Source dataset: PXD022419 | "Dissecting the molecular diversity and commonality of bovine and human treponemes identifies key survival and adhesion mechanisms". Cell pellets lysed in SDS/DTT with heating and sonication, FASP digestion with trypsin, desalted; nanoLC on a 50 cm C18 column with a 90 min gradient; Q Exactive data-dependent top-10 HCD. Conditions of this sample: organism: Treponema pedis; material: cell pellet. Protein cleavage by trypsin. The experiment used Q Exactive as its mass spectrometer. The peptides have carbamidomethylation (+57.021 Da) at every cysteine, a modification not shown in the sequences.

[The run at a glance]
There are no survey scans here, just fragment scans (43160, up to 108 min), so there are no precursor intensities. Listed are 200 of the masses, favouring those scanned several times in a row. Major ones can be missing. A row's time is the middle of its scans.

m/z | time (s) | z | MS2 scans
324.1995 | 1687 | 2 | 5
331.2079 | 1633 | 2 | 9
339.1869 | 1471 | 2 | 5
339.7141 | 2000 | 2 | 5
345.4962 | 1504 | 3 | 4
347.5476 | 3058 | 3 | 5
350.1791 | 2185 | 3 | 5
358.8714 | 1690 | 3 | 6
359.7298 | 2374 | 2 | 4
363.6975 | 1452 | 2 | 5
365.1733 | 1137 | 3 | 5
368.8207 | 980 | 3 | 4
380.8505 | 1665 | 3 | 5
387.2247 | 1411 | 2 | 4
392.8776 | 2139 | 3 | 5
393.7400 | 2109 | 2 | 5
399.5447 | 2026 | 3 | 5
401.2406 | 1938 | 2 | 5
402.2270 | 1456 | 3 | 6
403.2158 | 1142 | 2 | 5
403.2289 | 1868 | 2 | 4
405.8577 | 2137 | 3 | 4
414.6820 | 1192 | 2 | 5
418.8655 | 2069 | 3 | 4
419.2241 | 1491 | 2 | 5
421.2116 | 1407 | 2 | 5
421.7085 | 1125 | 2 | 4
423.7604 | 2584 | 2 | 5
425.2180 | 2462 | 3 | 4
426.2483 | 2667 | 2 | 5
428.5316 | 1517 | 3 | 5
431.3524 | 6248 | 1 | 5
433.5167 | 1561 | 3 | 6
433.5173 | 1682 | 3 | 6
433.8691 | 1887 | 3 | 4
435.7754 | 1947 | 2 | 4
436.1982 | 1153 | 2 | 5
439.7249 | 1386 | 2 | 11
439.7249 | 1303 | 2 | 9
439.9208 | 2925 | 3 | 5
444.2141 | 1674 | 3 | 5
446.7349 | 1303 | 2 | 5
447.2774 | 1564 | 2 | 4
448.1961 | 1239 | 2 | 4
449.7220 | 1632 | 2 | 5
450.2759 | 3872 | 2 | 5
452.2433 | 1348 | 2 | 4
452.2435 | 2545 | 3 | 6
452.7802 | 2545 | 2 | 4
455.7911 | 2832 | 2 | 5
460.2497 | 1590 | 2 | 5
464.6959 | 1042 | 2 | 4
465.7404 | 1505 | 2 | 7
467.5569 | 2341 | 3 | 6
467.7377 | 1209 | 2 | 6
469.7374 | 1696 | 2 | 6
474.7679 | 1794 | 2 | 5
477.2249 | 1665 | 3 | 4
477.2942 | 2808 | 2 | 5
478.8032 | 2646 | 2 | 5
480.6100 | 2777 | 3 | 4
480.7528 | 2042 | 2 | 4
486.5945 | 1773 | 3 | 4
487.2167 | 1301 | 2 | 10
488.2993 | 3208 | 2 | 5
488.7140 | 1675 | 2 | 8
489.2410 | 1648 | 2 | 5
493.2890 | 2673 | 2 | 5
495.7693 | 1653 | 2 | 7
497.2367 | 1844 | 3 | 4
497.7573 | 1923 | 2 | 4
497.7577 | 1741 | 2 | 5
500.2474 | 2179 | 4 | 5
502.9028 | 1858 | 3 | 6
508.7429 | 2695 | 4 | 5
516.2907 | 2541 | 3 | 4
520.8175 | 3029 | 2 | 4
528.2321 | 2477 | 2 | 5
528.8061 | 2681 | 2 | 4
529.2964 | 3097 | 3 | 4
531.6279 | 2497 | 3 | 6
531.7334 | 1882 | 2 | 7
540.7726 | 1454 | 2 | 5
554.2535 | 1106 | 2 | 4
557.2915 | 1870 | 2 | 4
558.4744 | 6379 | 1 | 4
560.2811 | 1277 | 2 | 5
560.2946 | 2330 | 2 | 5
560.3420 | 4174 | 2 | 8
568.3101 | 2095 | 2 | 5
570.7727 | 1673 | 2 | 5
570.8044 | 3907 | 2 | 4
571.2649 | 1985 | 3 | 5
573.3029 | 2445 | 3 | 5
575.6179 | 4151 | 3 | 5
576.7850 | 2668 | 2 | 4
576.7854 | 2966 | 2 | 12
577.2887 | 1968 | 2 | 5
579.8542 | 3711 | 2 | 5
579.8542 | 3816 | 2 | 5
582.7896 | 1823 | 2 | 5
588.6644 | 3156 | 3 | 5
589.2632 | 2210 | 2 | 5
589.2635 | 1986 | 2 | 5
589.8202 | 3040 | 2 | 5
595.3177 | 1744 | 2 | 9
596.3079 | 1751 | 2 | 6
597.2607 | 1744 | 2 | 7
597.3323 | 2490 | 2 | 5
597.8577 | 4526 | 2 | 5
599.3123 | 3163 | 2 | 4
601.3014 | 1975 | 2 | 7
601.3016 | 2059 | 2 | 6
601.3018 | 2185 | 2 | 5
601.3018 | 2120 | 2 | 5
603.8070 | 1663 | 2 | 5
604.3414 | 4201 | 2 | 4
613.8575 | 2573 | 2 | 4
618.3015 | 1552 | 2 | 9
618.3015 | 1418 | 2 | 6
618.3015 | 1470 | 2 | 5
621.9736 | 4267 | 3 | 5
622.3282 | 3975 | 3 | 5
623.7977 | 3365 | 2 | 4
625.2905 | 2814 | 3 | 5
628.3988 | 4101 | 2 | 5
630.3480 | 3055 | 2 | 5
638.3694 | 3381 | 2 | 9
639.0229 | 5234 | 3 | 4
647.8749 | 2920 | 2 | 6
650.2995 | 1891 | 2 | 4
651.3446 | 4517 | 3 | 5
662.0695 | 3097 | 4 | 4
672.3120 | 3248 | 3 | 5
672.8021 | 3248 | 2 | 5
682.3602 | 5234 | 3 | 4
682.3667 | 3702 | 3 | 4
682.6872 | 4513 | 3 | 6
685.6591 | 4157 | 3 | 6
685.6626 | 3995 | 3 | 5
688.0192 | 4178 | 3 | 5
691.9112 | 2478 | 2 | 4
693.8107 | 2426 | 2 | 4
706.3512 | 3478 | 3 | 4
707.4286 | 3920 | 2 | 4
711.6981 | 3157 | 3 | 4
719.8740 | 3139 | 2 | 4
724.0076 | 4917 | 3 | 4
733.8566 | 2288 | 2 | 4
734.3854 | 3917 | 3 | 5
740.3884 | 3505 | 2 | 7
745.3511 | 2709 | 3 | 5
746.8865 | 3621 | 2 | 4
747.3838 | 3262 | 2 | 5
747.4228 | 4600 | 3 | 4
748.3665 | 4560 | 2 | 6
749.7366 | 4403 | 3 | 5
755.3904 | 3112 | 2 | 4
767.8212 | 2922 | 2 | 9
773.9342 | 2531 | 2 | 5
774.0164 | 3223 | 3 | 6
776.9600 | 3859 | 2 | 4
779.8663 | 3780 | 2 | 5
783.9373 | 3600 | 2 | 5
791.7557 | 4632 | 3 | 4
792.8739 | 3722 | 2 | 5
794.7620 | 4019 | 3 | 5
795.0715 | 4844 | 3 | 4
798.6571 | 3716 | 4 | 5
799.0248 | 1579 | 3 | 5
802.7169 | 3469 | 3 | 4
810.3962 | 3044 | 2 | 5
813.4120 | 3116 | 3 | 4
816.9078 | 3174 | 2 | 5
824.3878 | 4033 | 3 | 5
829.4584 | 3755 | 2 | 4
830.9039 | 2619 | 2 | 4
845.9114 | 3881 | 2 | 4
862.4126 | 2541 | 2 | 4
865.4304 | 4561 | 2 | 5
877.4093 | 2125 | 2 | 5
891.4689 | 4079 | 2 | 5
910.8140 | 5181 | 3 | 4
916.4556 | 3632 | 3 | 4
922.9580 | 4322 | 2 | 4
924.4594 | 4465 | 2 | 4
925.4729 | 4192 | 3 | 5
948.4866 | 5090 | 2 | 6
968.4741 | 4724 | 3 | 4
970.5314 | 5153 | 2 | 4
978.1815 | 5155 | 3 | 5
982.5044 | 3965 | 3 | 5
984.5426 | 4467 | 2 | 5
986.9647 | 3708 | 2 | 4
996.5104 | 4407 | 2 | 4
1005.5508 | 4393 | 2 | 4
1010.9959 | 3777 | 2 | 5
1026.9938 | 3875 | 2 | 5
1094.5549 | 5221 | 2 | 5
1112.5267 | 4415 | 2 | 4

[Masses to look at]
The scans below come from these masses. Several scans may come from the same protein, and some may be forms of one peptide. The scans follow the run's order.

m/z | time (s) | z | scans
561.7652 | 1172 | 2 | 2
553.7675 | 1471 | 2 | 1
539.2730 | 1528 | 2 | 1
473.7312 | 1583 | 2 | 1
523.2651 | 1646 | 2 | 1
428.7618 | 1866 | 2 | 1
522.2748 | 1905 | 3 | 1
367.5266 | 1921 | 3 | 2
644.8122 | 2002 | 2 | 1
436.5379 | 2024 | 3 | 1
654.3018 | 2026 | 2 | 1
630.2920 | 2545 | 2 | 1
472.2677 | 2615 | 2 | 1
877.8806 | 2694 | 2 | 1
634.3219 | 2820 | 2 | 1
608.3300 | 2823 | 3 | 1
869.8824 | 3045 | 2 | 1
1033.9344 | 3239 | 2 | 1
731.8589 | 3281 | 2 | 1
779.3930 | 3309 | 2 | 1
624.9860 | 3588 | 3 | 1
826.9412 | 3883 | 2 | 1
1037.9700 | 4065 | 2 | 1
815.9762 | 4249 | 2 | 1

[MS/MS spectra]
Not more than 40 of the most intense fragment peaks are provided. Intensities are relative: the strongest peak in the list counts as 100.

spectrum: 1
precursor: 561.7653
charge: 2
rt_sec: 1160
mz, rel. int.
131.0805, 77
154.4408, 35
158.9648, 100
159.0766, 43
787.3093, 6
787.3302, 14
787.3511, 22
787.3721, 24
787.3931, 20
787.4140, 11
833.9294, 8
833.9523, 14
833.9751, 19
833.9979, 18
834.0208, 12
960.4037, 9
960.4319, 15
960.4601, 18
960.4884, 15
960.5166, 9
Fragment assignments: 159.0766 is b2, 787.3721 is y7-CH4SO, 131.0805 is a2
Possible identities:
1) SALENTNAM[+15.9949]R (prob. 0.60)
Protein: Methyl-accepting chemotaxis protein (TPE_0434, S5ZS85, Treponema pedis), if the peptide is right

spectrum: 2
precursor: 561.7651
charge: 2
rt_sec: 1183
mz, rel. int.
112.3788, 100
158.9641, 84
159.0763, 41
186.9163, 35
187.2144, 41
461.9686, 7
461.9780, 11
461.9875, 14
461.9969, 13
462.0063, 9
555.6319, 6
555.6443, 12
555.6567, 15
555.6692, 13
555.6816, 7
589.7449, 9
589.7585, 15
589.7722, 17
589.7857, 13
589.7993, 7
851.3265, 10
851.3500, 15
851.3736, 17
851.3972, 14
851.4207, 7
Fragment assignments: 851.3736 is y7, 159.0763 is b2
Possible identities:
1) SALENTNAM[+15.9949]R (prob. 0.60)
Protein: Methyl-accepting chemotaxis protein (TPE_0434, S5ZS85, Treponema pedis), if the peptide is right

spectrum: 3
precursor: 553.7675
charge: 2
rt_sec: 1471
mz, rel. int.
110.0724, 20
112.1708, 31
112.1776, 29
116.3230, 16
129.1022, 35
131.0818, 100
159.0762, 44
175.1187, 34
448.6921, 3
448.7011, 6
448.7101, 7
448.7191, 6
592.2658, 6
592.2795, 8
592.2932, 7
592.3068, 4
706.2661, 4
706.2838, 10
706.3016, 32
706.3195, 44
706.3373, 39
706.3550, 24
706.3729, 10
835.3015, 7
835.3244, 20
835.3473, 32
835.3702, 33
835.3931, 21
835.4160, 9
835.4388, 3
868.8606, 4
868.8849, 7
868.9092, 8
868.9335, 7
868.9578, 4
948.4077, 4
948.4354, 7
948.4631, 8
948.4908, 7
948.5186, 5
Fragment assignments: 175.1187 is y1, 592.2932 is y5, 706.3373 is y6, 835.3702 is y7, 948.4631 is y8, 159.0762 is b2, 131.0818 is a2
Possible identities:
1) SALENTNAMR (prob. 0.99)
Protein: Methyl-accepting chemotaxis protein (TPE_0434, S5ZS85, Treponema pedis)

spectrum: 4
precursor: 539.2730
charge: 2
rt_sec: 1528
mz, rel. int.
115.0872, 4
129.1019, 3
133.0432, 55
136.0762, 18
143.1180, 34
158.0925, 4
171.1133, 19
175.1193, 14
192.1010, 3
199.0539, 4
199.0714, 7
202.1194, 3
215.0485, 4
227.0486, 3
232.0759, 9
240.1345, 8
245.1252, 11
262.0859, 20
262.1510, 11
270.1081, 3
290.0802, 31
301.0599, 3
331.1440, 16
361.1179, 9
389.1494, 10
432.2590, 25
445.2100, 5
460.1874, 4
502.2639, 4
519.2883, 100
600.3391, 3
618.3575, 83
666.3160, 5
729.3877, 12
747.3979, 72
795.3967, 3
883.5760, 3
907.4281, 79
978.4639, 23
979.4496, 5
Fragment assignments: 175.1193 is y1, 262.1510 is y2, 432.2590 is y4, 519.2883 is y5, 618.3575 is y6, 747.3979 is y7, 907.4281 is y8, 978.4639 is y9, 171.1133 is b2, 331.1440 is b3, 460.1874 is b4, 158.0925 is y1-NH3, 245.1252 is y2-NH3, 502.2639 is y5-NH3, 729.3877 is y7-H2O, 445.2100 is y8-H2O(2+), 143.1180 is a2, 232.0759 is internal AC, 262.0859 is internal CE-CO, 290.0802 is internal CE, 361.1179 is internal ACE, 389.1494 is internal CEV, 133.0432 is imm C(cam)
Possible identities:
1) VACEVSGISR (prob. 0.99)
Protein: Methyl-accepting chemotaxis protein (TPE_0434, S5ZS85, Treponema pedis)

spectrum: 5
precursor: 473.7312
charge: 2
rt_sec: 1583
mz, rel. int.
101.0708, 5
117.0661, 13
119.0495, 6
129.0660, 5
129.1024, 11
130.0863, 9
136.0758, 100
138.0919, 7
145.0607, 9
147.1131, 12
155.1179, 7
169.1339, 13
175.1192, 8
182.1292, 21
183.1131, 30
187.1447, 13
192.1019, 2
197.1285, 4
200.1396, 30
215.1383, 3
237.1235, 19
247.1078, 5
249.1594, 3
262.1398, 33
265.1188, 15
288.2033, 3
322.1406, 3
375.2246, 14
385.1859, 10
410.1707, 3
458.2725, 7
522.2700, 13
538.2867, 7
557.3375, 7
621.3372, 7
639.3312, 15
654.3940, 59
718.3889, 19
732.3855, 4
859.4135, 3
Fragment assignments: 147.1131 is y1, 262.1398 is y2, 375.2246 is y3, 538.2867 is y4, 639.3312 is y5, 859.4135 is y7, 145.0607 is b2, 129.1024 is y1-H2O, 130.0863 is y1-NH3, 117.0661 is a2, 322.1406 is internal GYT, 136.0758 is imm Y
Possible identities:
1) SGYTYIDK (prob. 0.99)
Protein: Rhodanese domain-containing protein (TPE_1769, S6A0L5, Treponema pedis)

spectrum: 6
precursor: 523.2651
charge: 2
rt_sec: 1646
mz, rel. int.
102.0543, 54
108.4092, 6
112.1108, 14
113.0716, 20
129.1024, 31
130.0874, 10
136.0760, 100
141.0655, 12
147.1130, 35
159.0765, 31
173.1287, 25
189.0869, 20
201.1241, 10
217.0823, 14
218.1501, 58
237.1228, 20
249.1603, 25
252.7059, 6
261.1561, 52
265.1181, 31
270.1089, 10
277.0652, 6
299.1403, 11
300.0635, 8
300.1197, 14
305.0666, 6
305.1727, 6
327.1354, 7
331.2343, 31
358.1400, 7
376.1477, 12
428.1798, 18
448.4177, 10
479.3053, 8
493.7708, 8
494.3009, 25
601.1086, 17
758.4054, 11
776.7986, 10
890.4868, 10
Fragment assignments: 147.1130 is y1, 218.1501 is y2, 331.2343 is y3, 494.3009 is y4, 758.4054 is y6, 159.0765 is b2, 129.1024 is y1-H2O, 130.0874 is y1-NH3, 201.1241 is y2-NH3, 141.0655 is b2-H2O, 270.1089 is b3-H2O, 189.0869 is internal SE-CO, 217.0823 is internal SE, 237.1228 is internal TY-CO, 265.1181 is internal TY, 299.1403 is internal YY-CO, 327.1354 is internal YY, 428.1798 is internal TYY, 102.0543 is imm E, 136.0760 is imm Y
Possible identities:
1) ASETYYIAK (prob. 0.99)
Protein: Rhodanese domain-containing protein (TPE_1769, S6A0L5, Treponema pedis)

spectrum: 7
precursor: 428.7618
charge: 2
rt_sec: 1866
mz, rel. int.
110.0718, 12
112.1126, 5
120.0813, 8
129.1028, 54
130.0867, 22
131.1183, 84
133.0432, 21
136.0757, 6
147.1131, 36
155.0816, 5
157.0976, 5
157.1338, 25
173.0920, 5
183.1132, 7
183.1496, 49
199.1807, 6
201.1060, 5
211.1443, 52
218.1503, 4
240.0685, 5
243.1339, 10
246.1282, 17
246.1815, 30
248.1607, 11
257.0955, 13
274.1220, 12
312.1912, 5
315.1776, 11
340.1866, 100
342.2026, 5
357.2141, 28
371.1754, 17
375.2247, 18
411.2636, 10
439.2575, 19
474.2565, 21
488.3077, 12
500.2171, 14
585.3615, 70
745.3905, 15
Fragment assignments: 147.1131 is y1, 375.2247 is y3, 488.3077 is y4, 585.3615 is y5, 173.0920 is b2, 129.1028 is y1-H2O, 130.0867 is y1-NH3, 357.2141 is y3-H2O, 155.0816 is b2-H2O, 342.2026 is internal IDL, 439.2575 is internal PIDL
Possible identities:
1) TAVPIDLK (prob. 0.90)
Protein: Endonuclease MutS2 (mutS, A0A0B7GZM3, Treponema phagedenis)

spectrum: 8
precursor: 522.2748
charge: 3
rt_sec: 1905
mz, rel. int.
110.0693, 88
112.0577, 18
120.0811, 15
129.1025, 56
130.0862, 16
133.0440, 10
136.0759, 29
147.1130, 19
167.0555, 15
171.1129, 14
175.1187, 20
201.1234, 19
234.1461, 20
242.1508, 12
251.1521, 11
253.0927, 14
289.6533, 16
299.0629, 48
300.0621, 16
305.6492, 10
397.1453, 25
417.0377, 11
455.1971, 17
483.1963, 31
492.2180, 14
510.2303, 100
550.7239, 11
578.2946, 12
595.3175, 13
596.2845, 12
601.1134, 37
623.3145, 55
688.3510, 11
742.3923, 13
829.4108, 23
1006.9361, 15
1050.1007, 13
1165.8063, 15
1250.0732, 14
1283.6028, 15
Fragment assignments: 147.1130 is y1, 234.1461 is y2, 742.3923 is y7, 829.4108 is y8, 171.1129 is b2, 510.2303 is b5, 623.3145 is b6, 129.1025 is y1-H2O, 130.0862 is y1-NH3, 492.2180 is b5-H2O, 595.3175 is a6, 397.1453 is internal GSHD, 110.0693 is imm H
Possible identities:
1) LGSHDILSGSNHISK (prob. 0.99)
Protein: Methyl-accepting chemotaxis protein (TPE_0434, S5ZS85, Treponema pedis)

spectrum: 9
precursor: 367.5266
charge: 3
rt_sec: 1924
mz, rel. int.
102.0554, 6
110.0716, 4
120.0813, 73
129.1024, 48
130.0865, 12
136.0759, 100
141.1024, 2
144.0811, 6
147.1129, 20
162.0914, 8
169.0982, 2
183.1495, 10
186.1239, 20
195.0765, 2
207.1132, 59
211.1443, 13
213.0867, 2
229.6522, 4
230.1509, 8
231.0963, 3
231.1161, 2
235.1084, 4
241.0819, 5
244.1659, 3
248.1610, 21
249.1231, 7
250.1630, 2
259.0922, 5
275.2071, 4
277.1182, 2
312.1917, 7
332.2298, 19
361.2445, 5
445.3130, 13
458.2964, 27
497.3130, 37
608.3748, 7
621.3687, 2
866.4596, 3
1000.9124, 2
Fragment assignments: 147.1129 is y1, 275.2071 is y2, 332.2298 is y3, 445.3130 is y4, 608.3748 is y5, 866.4596 is y7, 235.1084 is b2, 129.1024 is y1-H2O, 130.0865 is y1-NH3, 207.1132 is a2, 186.1239 is internal GK, 231.0963 is internal EE-CO, 241.0819 is internal EE-H2O, 249.1231 is internal FE-CO, 259.0922 is internal EE, 277.1182 is internal FE, 102.0554 is imm E, 120.0813 is imm F, 136.0759 is imm Y
Possible identities:
1) SFEEYLGKK (prob. 0.99)
Protein: Rhodanese domain-containing protein (TPE_1769, S6A0L5, Treponema pedis)

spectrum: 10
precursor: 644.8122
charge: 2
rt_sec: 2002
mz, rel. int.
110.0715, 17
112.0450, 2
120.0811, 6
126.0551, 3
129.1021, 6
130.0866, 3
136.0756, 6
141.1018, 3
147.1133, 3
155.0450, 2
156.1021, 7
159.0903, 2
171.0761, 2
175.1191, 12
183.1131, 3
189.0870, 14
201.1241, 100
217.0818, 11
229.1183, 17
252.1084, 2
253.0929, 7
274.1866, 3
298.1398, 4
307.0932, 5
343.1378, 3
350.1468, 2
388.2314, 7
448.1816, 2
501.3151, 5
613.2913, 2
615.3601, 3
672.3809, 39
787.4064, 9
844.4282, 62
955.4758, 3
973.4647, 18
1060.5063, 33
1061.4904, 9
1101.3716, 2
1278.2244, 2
Fragment assignments: 175.1191 is y1, 274.1866 is y2, 388.2314 is y3, 501.3151 is y4, 615.3601 is y5, 672.3809 is y6, 787.4064 is y7, 844.4282 is y8, 973.4647 is y9, 1060.5063 is y10, 229.1183 is b2, 298.1398 is b3-H2O, 201.1241 is a2, 189.0870 is internal SE-CO, 217.0818 is internal SE
Possible identities:
1) DISEGDGNLNVR (prob. 0.99)
Protein: Methyl-accepting chemotaxis protein (TPE_0434, S5ZS85, Treponema pedis)

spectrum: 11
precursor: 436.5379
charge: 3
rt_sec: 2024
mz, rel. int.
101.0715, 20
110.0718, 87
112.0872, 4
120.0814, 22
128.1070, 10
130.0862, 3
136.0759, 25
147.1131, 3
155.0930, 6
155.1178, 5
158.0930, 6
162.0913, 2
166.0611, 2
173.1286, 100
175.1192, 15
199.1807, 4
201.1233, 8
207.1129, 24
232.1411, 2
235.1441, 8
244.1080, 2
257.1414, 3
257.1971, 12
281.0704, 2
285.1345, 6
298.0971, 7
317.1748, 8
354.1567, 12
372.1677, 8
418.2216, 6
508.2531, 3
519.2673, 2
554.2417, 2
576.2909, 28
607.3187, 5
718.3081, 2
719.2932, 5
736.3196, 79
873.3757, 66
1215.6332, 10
Fragment assignments: 175.1192 is y1, 418.2216 is y3, 519.2673 is y4, 576.2909 is y5, 736.3196 is y6, 873.3757 is y7, 554.2417 is y9(2+), 201.1233 is b2, 158.0930 is y1-NH3, 718.3081 is y6-H2O, 719.2932 is y6-NH3, 173.1286 is a2, 244.1080 is internal GW, 257.1414 is internal FH-CO, 285.1345 is internal FH, 298.0971 is internal HC, 354.1567 is internal SFH-H2O, 372.1677 is internal SFH, 110.0718 is imm H, 112.0872 is imm R-NH3, 120.0814 is imm F
Possible identities:
1) TVSFHCGTGWR (prob. 0.99)
Protein: Rhodanese domain-containing protein (TPE_1769, S6A0L5, Treponema pedis)

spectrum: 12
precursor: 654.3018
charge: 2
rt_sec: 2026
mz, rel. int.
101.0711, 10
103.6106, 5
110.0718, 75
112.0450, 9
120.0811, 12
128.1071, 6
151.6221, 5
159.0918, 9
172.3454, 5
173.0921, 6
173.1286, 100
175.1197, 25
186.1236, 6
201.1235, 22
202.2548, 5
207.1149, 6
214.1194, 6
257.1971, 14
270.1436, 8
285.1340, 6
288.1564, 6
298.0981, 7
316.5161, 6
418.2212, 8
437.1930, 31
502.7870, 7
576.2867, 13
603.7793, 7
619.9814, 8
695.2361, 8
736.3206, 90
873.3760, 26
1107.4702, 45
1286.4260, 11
The same neutral mass as scan 11, in a different charge state and at about the same time. The peaks in common include scan 11's b2, y1, y3, y5, y6 and y7.
Fragment assignments: 175.1197 is y1, 418.2212 is y3, 576.2867 is y5, 736.3206 is y6, 873.3760 is y7, 437.1930 is y7(2+), 1107.4702 is y9, 603.7793 is y10(2+), 201.1235 is b2, 288.1564 is b3, 270.1436 is b3-H2O, 173.1286 is a2, 285.1340 is internal FH, 298.0981 is internal HC, 110.0718 is imm H, 120.0811 is imm F, 159.0918 is imm W
Possible identities:
1) TVSFHCGTGWR (prob. 0.99)
Protein: Rhodanese domain-containing protein (TPE_1769, S6A0L5, Treponema pedis)

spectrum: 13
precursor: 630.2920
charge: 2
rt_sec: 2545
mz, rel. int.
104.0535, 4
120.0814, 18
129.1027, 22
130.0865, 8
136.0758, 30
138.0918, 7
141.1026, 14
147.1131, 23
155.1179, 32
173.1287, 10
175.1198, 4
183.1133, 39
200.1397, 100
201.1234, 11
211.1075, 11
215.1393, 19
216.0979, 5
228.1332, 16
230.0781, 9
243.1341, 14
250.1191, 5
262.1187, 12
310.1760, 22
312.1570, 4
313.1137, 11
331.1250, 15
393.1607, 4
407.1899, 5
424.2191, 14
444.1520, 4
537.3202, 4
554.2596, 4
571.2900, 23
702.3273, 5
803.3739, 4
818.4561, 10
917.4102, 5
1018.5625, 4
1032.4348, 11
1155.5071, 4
Fragment assignments: 147.1131 is y1, 310.1760 is y2, 424.2191 is y3, 571.2900 is y4, 702.3273 is y5, 803.3739 is y6, 917.4102 is y7, 1032.4348 is y8, 228.1332 is b2, 129.1027 is y1-H2O, 130.0865 is y1-NH3, 407.1899 is y3-NH3, 554.2596 is y4-NH3, 211.1075 is b2-NH3, 200.1397 is a2, 216.0979 is internal NT, 230.0781 is internal DN, 262.1187 is internal FN, 313.1137 is internal DNT-H2O, 331.1250 is internal DNT, 393.1607 is internal MFN, 104.0535 is imm M, 120.0814 is imm F, 136.0758 is imm Y
Possible identities:
1) NLDNTMFNYK (prob. 0.99)
Protein: Rhodanese domain-containing protein (TPE_1769, S6A0L5, Treponema pedis)

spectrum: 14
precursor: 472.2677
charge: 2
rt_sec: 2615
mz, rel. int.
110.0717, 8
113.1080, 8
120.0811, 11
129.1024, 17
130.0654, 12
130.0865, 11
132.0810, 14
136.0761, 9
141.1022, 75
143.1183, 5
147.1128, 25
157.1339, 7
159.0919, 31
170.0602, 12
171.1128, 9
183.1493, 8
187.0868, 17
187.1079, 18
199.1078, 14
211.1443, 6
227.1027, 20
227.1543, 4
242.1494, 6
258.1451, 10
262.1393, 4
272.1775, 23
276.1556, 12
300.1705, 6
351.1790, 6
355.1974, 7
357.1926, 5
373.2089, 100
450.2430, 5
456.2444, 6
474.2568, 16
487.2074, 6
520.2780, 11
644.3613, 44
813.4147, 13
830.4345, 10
Fragment assignments: 147.1128 is y1, 276.1556 is y2, 373.2089 is y3, 474.2568 is y4, 644.3613 is y6, 830.4345 is y7, 300.1705 is b2, 357.1926 is b3, 129.1024 is y1-H2O, 130.0865 is y1-NH3, 258.1451 is y2-H2O, 355.1974 is y3-H2O, 456.2444 is y4-H2O, 813.4147 is y7-NH3, 272.1775 is a2, 143.1183 is internal GI-CO, 171.1128 is internal GI, 199.1078 is internal TP, 227.1027 is internal PE, 159.0919 is imm W
Possible identities:
1) LWGITPEK (prob. 0.99)
Protein: Rhodanese domain-containing protein (TPE_1769, S6A0L5, Treponema pedis)

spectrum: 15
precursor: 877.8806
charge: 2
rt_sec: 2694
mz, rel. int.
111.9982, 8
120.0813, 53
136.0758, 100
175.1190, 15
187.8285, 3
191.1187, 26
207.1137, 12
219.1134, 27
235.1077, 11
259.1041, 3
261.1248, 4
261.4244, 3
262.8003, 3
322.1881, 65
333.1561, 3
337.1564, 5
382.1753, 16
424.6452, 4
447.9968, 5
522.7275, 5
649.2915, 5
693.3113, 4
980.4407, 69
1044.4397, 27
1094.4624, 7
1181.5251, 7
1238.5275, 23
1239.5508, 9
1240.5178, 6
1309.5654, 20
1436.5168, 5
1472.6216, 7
Fragment assignments: 175.1190 is y1, 322.1881 is y2, 1044.4397 is y8, 522.7275 is y8(2+), 219.1134 is b2, 382.1753 is b3, 649.2915 is y5-CH4SO, 1181.5251 is y10-CH4SO, 191.1187 is a2, 207.1137 is internal AY-CO, 235.1077 is internal AY, 259.1041 is internal GSN, 261.1248 is internal PY, 120.0813 is imm F, 136.0758 is imm Y
Possible identities:
1) FAYAGSNPYAM[+15.9949]EDFR (prob. 0.90)
Protein: Rhodanese domain-containing protein (TPE_1769, S6A0L5, Treponema pedis)

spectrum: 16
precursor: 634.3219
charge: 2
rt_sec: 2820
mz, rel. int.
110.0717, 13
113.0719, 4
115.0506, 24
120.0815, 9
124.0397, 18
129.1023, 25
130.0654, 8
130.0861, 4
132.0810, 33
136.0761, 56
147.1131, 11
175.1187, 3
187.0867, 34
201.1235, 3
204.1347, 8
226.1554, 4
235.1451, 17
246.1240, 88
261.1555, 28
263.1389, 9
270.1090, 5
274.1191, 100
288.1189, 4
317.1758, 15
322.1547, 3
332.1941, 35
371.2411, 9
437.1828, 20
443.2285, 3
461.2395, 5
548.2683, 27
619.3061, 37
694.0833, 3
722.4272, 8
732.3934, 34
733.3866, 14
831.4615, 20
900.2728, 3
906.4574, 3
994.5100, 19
Fragment assignments: 147.1131 is y1, 204.1347 is y2, 261.1555 is y3, 332.1941 is y4, 461.2395 is y5, 548.2683 is y6, 619.3061 is y7, 732.3934 is y8, 831.4615 is y9, 274.1191 is b2, 437.1828 is b3, 129.1023 is y1-H2O, 130.0861 is y1-NH3, 443.2285 is y5-H2O, 246.1240 is a2, 115.0506 is internal GG, 235.1451 is internal YV-CO, 263.1389 is internal YV, 270.1090 is internal ASE-H2O, 288.1189 is internal ASE, 136.0761 is imm Y
Possible identities:
1) SWYVLASEAGGK (prob. 0.99)
Protein: Methyl-accepting chemotaxis protein (TPE_0434, S5ZS85, Treponema pedis)

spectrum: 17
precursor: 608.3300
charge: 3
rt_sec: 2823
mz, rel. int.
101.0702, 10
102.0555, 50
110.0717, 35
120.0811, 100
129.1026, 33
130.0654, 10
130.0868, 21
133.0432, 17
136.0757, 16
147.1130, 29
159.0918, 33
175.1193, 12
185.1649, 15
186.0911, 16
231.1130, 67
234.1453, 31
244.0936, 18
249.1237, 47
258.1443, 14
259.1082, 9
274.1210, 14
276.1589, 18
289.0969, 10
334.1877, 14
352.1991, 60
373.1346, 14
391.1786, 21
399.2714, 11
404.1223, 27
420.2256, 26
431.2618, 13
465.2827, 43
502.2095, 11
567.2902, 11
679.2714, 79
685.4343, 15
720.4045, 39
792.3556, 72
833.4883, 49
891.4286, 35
Fragment assignments: 147.1130 is y1, 276.1589 is y2, 391.1786 is y3, 679.2714 is y5, 792.3556 is y6, 891.4286 is y7, 352.1991 is b3, 465.2827 is b4, 720.4045 is b7, 833.4883 is b8, 129.1026 is y1-H2O, 130.0868 is y1-NH3, 258.1443 is y2-H2O, 502.2095 is y4-NH3, 334.1877 is b3-H2O, 244.0936 is internal QD, 274.1210 is internal IC, 289.0969 is internal CQ, 373.1346 is internal QDE, 404.1223 is internal CQD, 101.0702 is imm Q, 102.0555 is imm E, 110.0717 is imm H, 133.0432 is imm C(cam)
Possible identities:
1) LTHIPTGLVVICQDEK (prob. 0.65)
2) ITHLPTGLVVICQDEK (prob. 0.30)
These differ only by I and L, which have the same mass.
Protein: Peptide chain release factor 1 (prfA, A0AA87NP85, Treponema medium)

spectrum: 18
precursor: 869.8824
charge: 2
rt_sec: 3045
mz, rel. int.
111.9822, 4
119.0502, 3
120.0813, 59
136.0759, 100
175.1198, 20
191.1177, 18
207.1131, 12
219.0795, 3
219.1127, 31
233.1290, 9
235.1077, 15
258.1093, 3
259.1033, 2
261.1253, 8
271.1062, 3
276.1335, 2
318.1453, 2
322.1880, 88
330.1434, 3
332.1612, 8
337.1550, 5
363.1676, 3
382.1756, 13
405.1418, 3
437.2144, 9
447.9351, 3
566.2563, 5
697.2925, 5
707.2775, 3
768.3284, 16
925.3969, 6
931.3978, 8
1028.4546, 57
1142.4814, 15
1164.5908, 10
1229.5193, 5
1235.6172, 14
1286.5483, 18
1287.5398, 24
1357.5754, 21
Relative to scan 15, this peptide measures about 16.00 Da lighter. The peaks in common include that scan's b2, b3, y1 and y2. Moved by the same mass: that scan's y8 to 1028.4546.
Fragment assignments: 175.1198 is y1, 322.1880 is y2, 437.2144 is y3, 566.2563 is y4, 697.2925 is y5, 768.3284 is y6, 931.3978 is y7, 1028.4546 is y8, 1142.4814 is y9, 1229.5193 is y10, 1286.5483 is y11, 1357.5754 is y12, 219.1127 is b2, 382.1756 is b3, 191.1177 is a2, 207.1131 is internal AY-CO, 233.1290 is internal PY-CO, 235.1077 is internal AY, 259.1033 is internal GSN, 261.1253 is internal PY, 330.1434 is internal AGSN, 332.1612 is internal PYA, 363.1676 is internal AYAG, 120.0813 is imm F, 136.0759 is imm Y
Possible identities:
1) FAYAGSNPYAMEDFR (prob. 0.99)
Protein: Rhodanese domain-containing protein (TPE_1769, S6A0L5, Treponema pedis)

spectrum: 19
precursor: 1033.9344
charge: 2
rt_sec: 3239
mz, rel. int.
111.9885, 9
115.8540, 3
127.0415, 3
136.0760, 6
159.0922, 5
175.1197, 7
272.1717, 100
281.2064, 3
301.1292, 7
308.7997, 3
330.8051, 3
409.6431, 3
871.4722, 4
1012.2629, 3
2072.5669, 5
Fragment assignments: 175.1197 is y1, 272.1717 is y2, 301.1292 is b3, 136.0760 is imm Y, 159.0922 is imm W
Possible identities:
1) WGGYATSFDGEMSAGYDPR (prob. 0.60)
Protein: Methyl-accepting chemotaxis protein (TPE_0434, S5ZS85, Treponema pedis), if the peptide is right

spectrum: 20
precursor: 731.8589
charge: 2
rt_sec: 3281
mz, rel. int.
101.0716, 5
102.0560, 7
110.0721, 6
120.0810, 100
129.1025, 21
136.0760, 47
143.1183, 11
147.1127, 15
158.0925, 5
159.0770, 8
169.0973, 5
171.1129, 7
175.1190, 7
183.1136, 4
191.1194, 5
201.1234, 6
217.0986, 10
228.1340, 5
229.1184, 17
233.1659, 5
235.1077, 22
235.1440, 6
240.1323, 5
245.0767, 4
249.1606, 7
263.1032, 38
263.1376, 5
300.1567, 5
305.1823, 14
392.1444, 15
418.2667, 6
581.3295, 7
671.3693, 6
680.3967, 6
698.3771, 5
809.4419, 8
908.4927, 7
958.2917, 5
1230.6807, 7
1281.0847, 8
Fragment assignments: 147.1127 is y1, 305.1823 is y3, 418.2667 is y4, 581.3295 is y5, 680.3967 is y6, 809.4419 is y7, 263.1032 is b2, 392.1444 is b3, 129.1025 is y1-H2O, 235.1077 is a2, 143.1183 is internal LG-CO, 159.0770 is internal GT, 171.1129 is internal LG, 201.1234 is internal VE-CO, 229.1184 is internal VE, 235.1440 is internal YV-CO, 245.0767 is internal DE, 263.1376 is internal YV, 102.0560 is imm E, 120.0810 is imm F, 136.0760 is imm Y
Possible identities:
1) FDEYVEVYLGTK (prob. 0.99)
Protein: Methyl-accepting chemotaxis protein (TPE_0434, S5ZS85, Treponema pedis)

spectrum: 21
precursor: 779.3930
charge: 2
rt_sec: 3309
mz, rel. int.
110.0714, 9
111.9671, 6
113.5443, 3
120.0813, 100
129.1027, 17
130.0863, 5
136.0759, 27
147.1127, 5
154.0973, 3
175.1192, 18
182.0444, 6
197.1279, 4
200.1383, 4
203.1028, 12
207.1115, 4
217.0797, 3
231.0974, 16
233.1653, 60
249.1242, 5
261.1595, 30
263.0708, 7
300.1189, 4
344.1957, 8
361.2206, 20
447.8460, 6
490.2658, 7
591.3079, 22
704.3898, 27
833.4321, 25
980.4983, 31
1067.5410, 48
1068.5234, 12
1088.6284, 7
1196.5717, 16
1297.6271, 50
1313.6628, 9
Fragment assignments: 175.1192 is y1, 361.2206 is y3, 490.2658 is y4, 591.3079 is y5, 704.3898 is y6, 833.4321 is y7, 980.4983 is y8, 1067.5410 is y9, 1196.5717 is y10, 1297.6271 is y11, 261.1595 is b2, 1068.5234 is b9, 344.1957 is b3-H2O, 233.1653 is a2, 203.1028 is internal TE-CO, 217.0797 is internal ES, 231.0974 is internal TE, 249.1242 is internal FT, 120.0813 is imm F
Possible identities:
1) LFTESFELTESVR (prob. 0.99)
Protein: Methyl-accepting chemotaxis protein (TPE_0434, S5ZS85, Treponema pedis)

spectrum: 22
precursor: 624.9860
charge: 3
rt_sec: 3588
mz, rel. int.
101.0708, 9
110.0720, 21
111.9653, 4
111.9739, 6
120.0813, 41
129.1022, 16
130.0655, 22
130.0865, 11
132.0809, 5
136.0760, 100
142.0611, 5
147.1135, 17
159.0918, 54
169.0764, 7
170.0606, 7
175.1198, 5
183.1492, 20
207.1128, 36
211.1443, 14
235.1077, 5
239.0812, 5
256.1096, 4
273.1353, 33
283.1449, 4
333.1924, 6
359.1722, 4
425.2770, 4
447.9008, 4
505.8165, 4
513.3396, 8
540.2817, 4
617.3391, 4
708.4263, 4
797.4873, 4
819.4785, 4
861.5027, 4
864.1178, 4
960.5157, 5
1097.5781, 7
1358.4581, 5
Fragment assignments: 147.1135 is y1, 333.1924 is y2, 617.3391 is y5, 960.5157 is y8, 1097.5781 is y9, 129.1022 is y1-H2O, 130.0865 is y1-NH3, 540.2817 is y9-H2O(2+), 273.1353 is a2, 101.0708 is imm Q, 110.0720 is imm H, 120.0813 is imm F, 159.0918 is imm W
Possible identities:
1) NWFTQVHTIEGLNWK (prob. 0.90)
Protein: Methyl-accepting chemotaxis protein (TPE_0434, S5ZS85, Treponema pedis)

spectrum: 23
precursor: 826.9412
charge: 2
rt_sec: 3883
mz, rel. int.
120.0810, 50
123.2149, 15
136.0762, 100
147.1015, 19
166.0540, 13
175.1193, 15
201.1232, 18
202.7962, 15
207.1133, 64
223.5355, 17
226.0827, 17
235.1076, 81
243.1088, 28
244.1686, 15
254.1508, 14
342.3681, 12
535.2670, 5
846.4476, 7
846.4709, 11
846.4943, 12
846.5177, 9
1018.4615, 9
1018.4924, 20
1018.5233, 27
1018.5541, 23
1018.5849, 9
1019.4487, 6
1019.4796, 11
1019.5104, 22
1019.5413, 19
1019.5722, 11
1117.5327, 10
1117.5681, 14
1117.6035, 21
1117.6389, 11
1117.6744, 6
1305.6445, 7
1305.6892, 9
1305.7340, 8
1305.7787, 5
Fragment assignments: 175.1193 is y1, 535.2670 is y4, 846.4943 is y7, 1117.6035 is y10, 1305.6892 is y12, 235.1076 is b2, 1019.5413 is b10, 207.1133 is a2, 201.1232 is internal LS, 136.0762 is imm Y
Possible identities:
1) AYLSTVGDIVVCLSR (prob. 0.99)
Protein: Methyl-accepting chemotaxis protein (TPE_0434, S5ZS85, Treponema pedis)

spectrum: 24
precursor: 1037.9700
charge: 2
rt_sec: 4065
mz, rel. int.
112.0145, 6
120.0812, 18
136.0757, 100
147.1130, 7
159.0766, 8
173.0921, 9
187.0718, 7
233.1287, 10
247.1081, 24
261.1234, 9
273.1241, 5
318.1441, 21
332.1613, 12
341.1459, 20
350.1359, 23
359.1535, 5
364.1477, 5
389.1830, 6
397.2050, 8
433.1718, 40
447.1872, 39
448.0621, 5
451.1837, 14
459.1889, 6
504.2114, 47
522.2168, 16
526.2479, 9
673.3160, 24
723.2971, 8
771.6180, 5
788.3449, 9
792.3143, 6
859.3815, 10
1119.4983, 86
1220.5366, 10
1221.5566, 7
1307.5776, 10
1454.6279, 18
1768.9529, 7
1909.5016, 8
Fragment assignments: 147.1130 is y1, 397.2050 is y3, 526.2479 is y4, 673.3160 is y5, 788.3449 is y6, 859.3815 is y7, 1119.4983 is y9, 1220.5366 is y10, 1307.5776 is y11, 1454.6279 is y12, 187.0718 is b2, 350.1359 is b3, 451.1837 is b4, 522.2168 is b5, 433.1718 is b4-H2O, 504.2114 is b5-H2O, 159.0766 is a2, 173.0921 is internal TA, 233.1287 is internal PY-CO, 261.1234 is internal PY, 332.1613 is internal PYA, 364.1477 is internal FES, 447.1872 is internal PYAD, 723.2971 is internal PYADFE, 120.0812 is imm F, 136.0757 is imm Y
Possible identities:
1) DAYTAVFSTPYADFESYK (prob. 0.99)
Protein: DUF5723 domain-containing protein (TPE_0228, S6A7V1, Treponema pedis)

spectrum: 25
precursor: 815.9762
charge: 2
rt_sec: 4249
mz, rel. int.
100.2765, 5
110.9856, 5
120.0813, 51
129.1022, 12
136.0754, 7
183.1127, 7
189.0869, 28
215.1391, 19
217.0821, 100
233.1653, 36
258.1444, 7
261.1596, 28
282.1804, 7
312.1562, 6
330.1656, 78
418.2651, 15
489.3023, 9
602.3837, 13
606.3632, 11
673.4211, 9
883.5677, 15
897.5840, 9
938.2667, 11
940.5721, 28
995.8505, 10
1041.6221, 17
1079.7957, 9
Fragment assignments: 418.2651 is y4, 489.3023 is y5, 602.3837 is y6, 673.4211 is y7, 883.5677 is y9, 940.5721 is y10, 1041.6221 is y11, 217.0821 is b2, 330.1656 is b3, 129.1022 is y1-H2O, 312.1562 is b3-H2O, 189.0869 is a2, 215.1391 is internal LT, 233.1653 is internal IF-CO, 261.1596 is internal IF, 282.1804 is internal PLA, 120.0813 is imm F
Possible identities:
1) SEIFLTGPLALAITGK (prob. 0.99)
Protein: DUF5723 domain-containing protein (TPE_0228, S6A7V1, Treponema pedis)

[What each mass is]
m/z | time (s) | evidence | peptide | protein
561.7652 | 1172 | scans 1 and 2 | SALENTNAM[+15.9949]R (uncertain) | Methyl-accepting chemotaxis protein (S5ZS85), if the peptide is right
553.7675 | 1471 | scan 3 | SALENTNAMR | Methyl-accepting chemotaxis protein (S5ZS85)
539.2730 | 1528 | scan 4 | VACEVSGISR | Methyl-accepting chemotaxis protein (S5ZS85)
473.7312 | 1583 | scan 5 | SGYTYIDK | Rhodanese domain-containing protein (S6A0L5)
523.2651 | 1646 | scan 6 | ASETYYIAK | Rhodanese domain-containing protein (S6A0L5)
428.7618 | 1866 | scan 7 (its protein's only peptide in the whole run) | TAVPIDLK | mutS (rests on one peptide)
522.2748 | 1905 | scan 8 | LGSHDILSGSNHISK | Methyl-accepting chemotaxis protein (S5ZS85)
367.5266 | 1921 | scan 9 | SFEEYLGKK | Rhodanese domain-containing protein (S6A0L5)
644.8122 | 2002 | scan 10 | DISEGDGNLNVR | Methyl-accepting chemotaxis protein (S5ZS85)
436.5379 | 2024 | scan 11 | TVSFHCGTGWR | Rhodanese domain-containing protein (S6A0L5)
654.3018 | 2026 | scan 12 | TVSFHCGTGWR | Rhodanese domain-containing protein (S6A0L5)
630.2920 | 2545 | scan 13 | NLDNTMFNYK | Rhodanese domain-containing protein (S6A0L5)
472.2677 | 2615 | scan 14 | LWGITPEK | Rhodanese domain-containing protein (S6A0L5)
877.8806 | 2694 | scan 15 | FAYAGSNPYAM[+15.9949]EDFR | Rhodanese domain-containing protein (S6A0L5)
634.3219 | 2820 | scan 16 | SWYVLASEAGGK | Methyl-accepting chemotaxis protein (S5ZS85)
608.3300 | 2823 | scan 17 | LTHIPTGLVVICQDEK (I or L uncertain) | prfA
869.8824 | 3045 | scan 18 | FAYAGSNPYAMEDFR | Rhodanese domain-containing protein (S6A0L5)
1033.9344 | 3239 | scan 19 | WGGYATSFDGEMSAGYDPR (uncertain) | Methyl-accepting chemotaxis protein (S5ZS85), if the peptide is right
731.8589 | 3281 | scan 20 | FDEYVEVYLGTK | Methyl-accepting chemotaxis protein (S5ZS85)
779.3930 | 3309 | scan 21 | LFTESFELTESVR | Methyl-accepting chemotaxis protein (S5ZS85)
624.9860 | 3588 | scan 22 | NWFTQVHTIEGLNWK | Methyl-accepting chemotaxis protein (S5ZS85)
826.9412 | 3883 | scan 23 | AYLSTVGDIVVCLSR | Methyl-accepting chemotaxis protein (S5ZS85)
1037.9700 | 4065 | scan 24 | DAYTAVFSTPYADFESYK | DUF5723 domain-containing protein (S6A7V1)
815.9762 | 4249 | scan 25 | SEIFLTGPLALAITGK | DUF5723 domain-containing protein (S6A7V1)

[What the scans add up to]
- Scans 3, 4, 8, 10, 16, 20, 21, 22 and 23: 9 peptides of Methyl-accepting chemotaxis protein (TPE_0434, S5ZS85, Treponema pedis). These scans cover residues 120-131, 153-164, 170-184, 271-285, 341-352, 381-390, 595-607, 643-657 and 686-695 of its 713 residues. Scans 1, 2 and 19 may belong here too.
- Scans 5, 6, 9, 11, 12, 13, 14, 15 and 18: 7 peptides of Rhodanese domain-containing protein (TPE_1769, S6A0L5, Treponema pedis). These scans cover residues 349-365, 374-398 and 406-433 of its 479 residues.
- Scans 24 and 25: 2 peptides of DUF5723 domain-containing protein (TPE_0228, S6A7V1, Treponema pedis). These scans cover residues 109-124 and 237-254 of its 379 residues.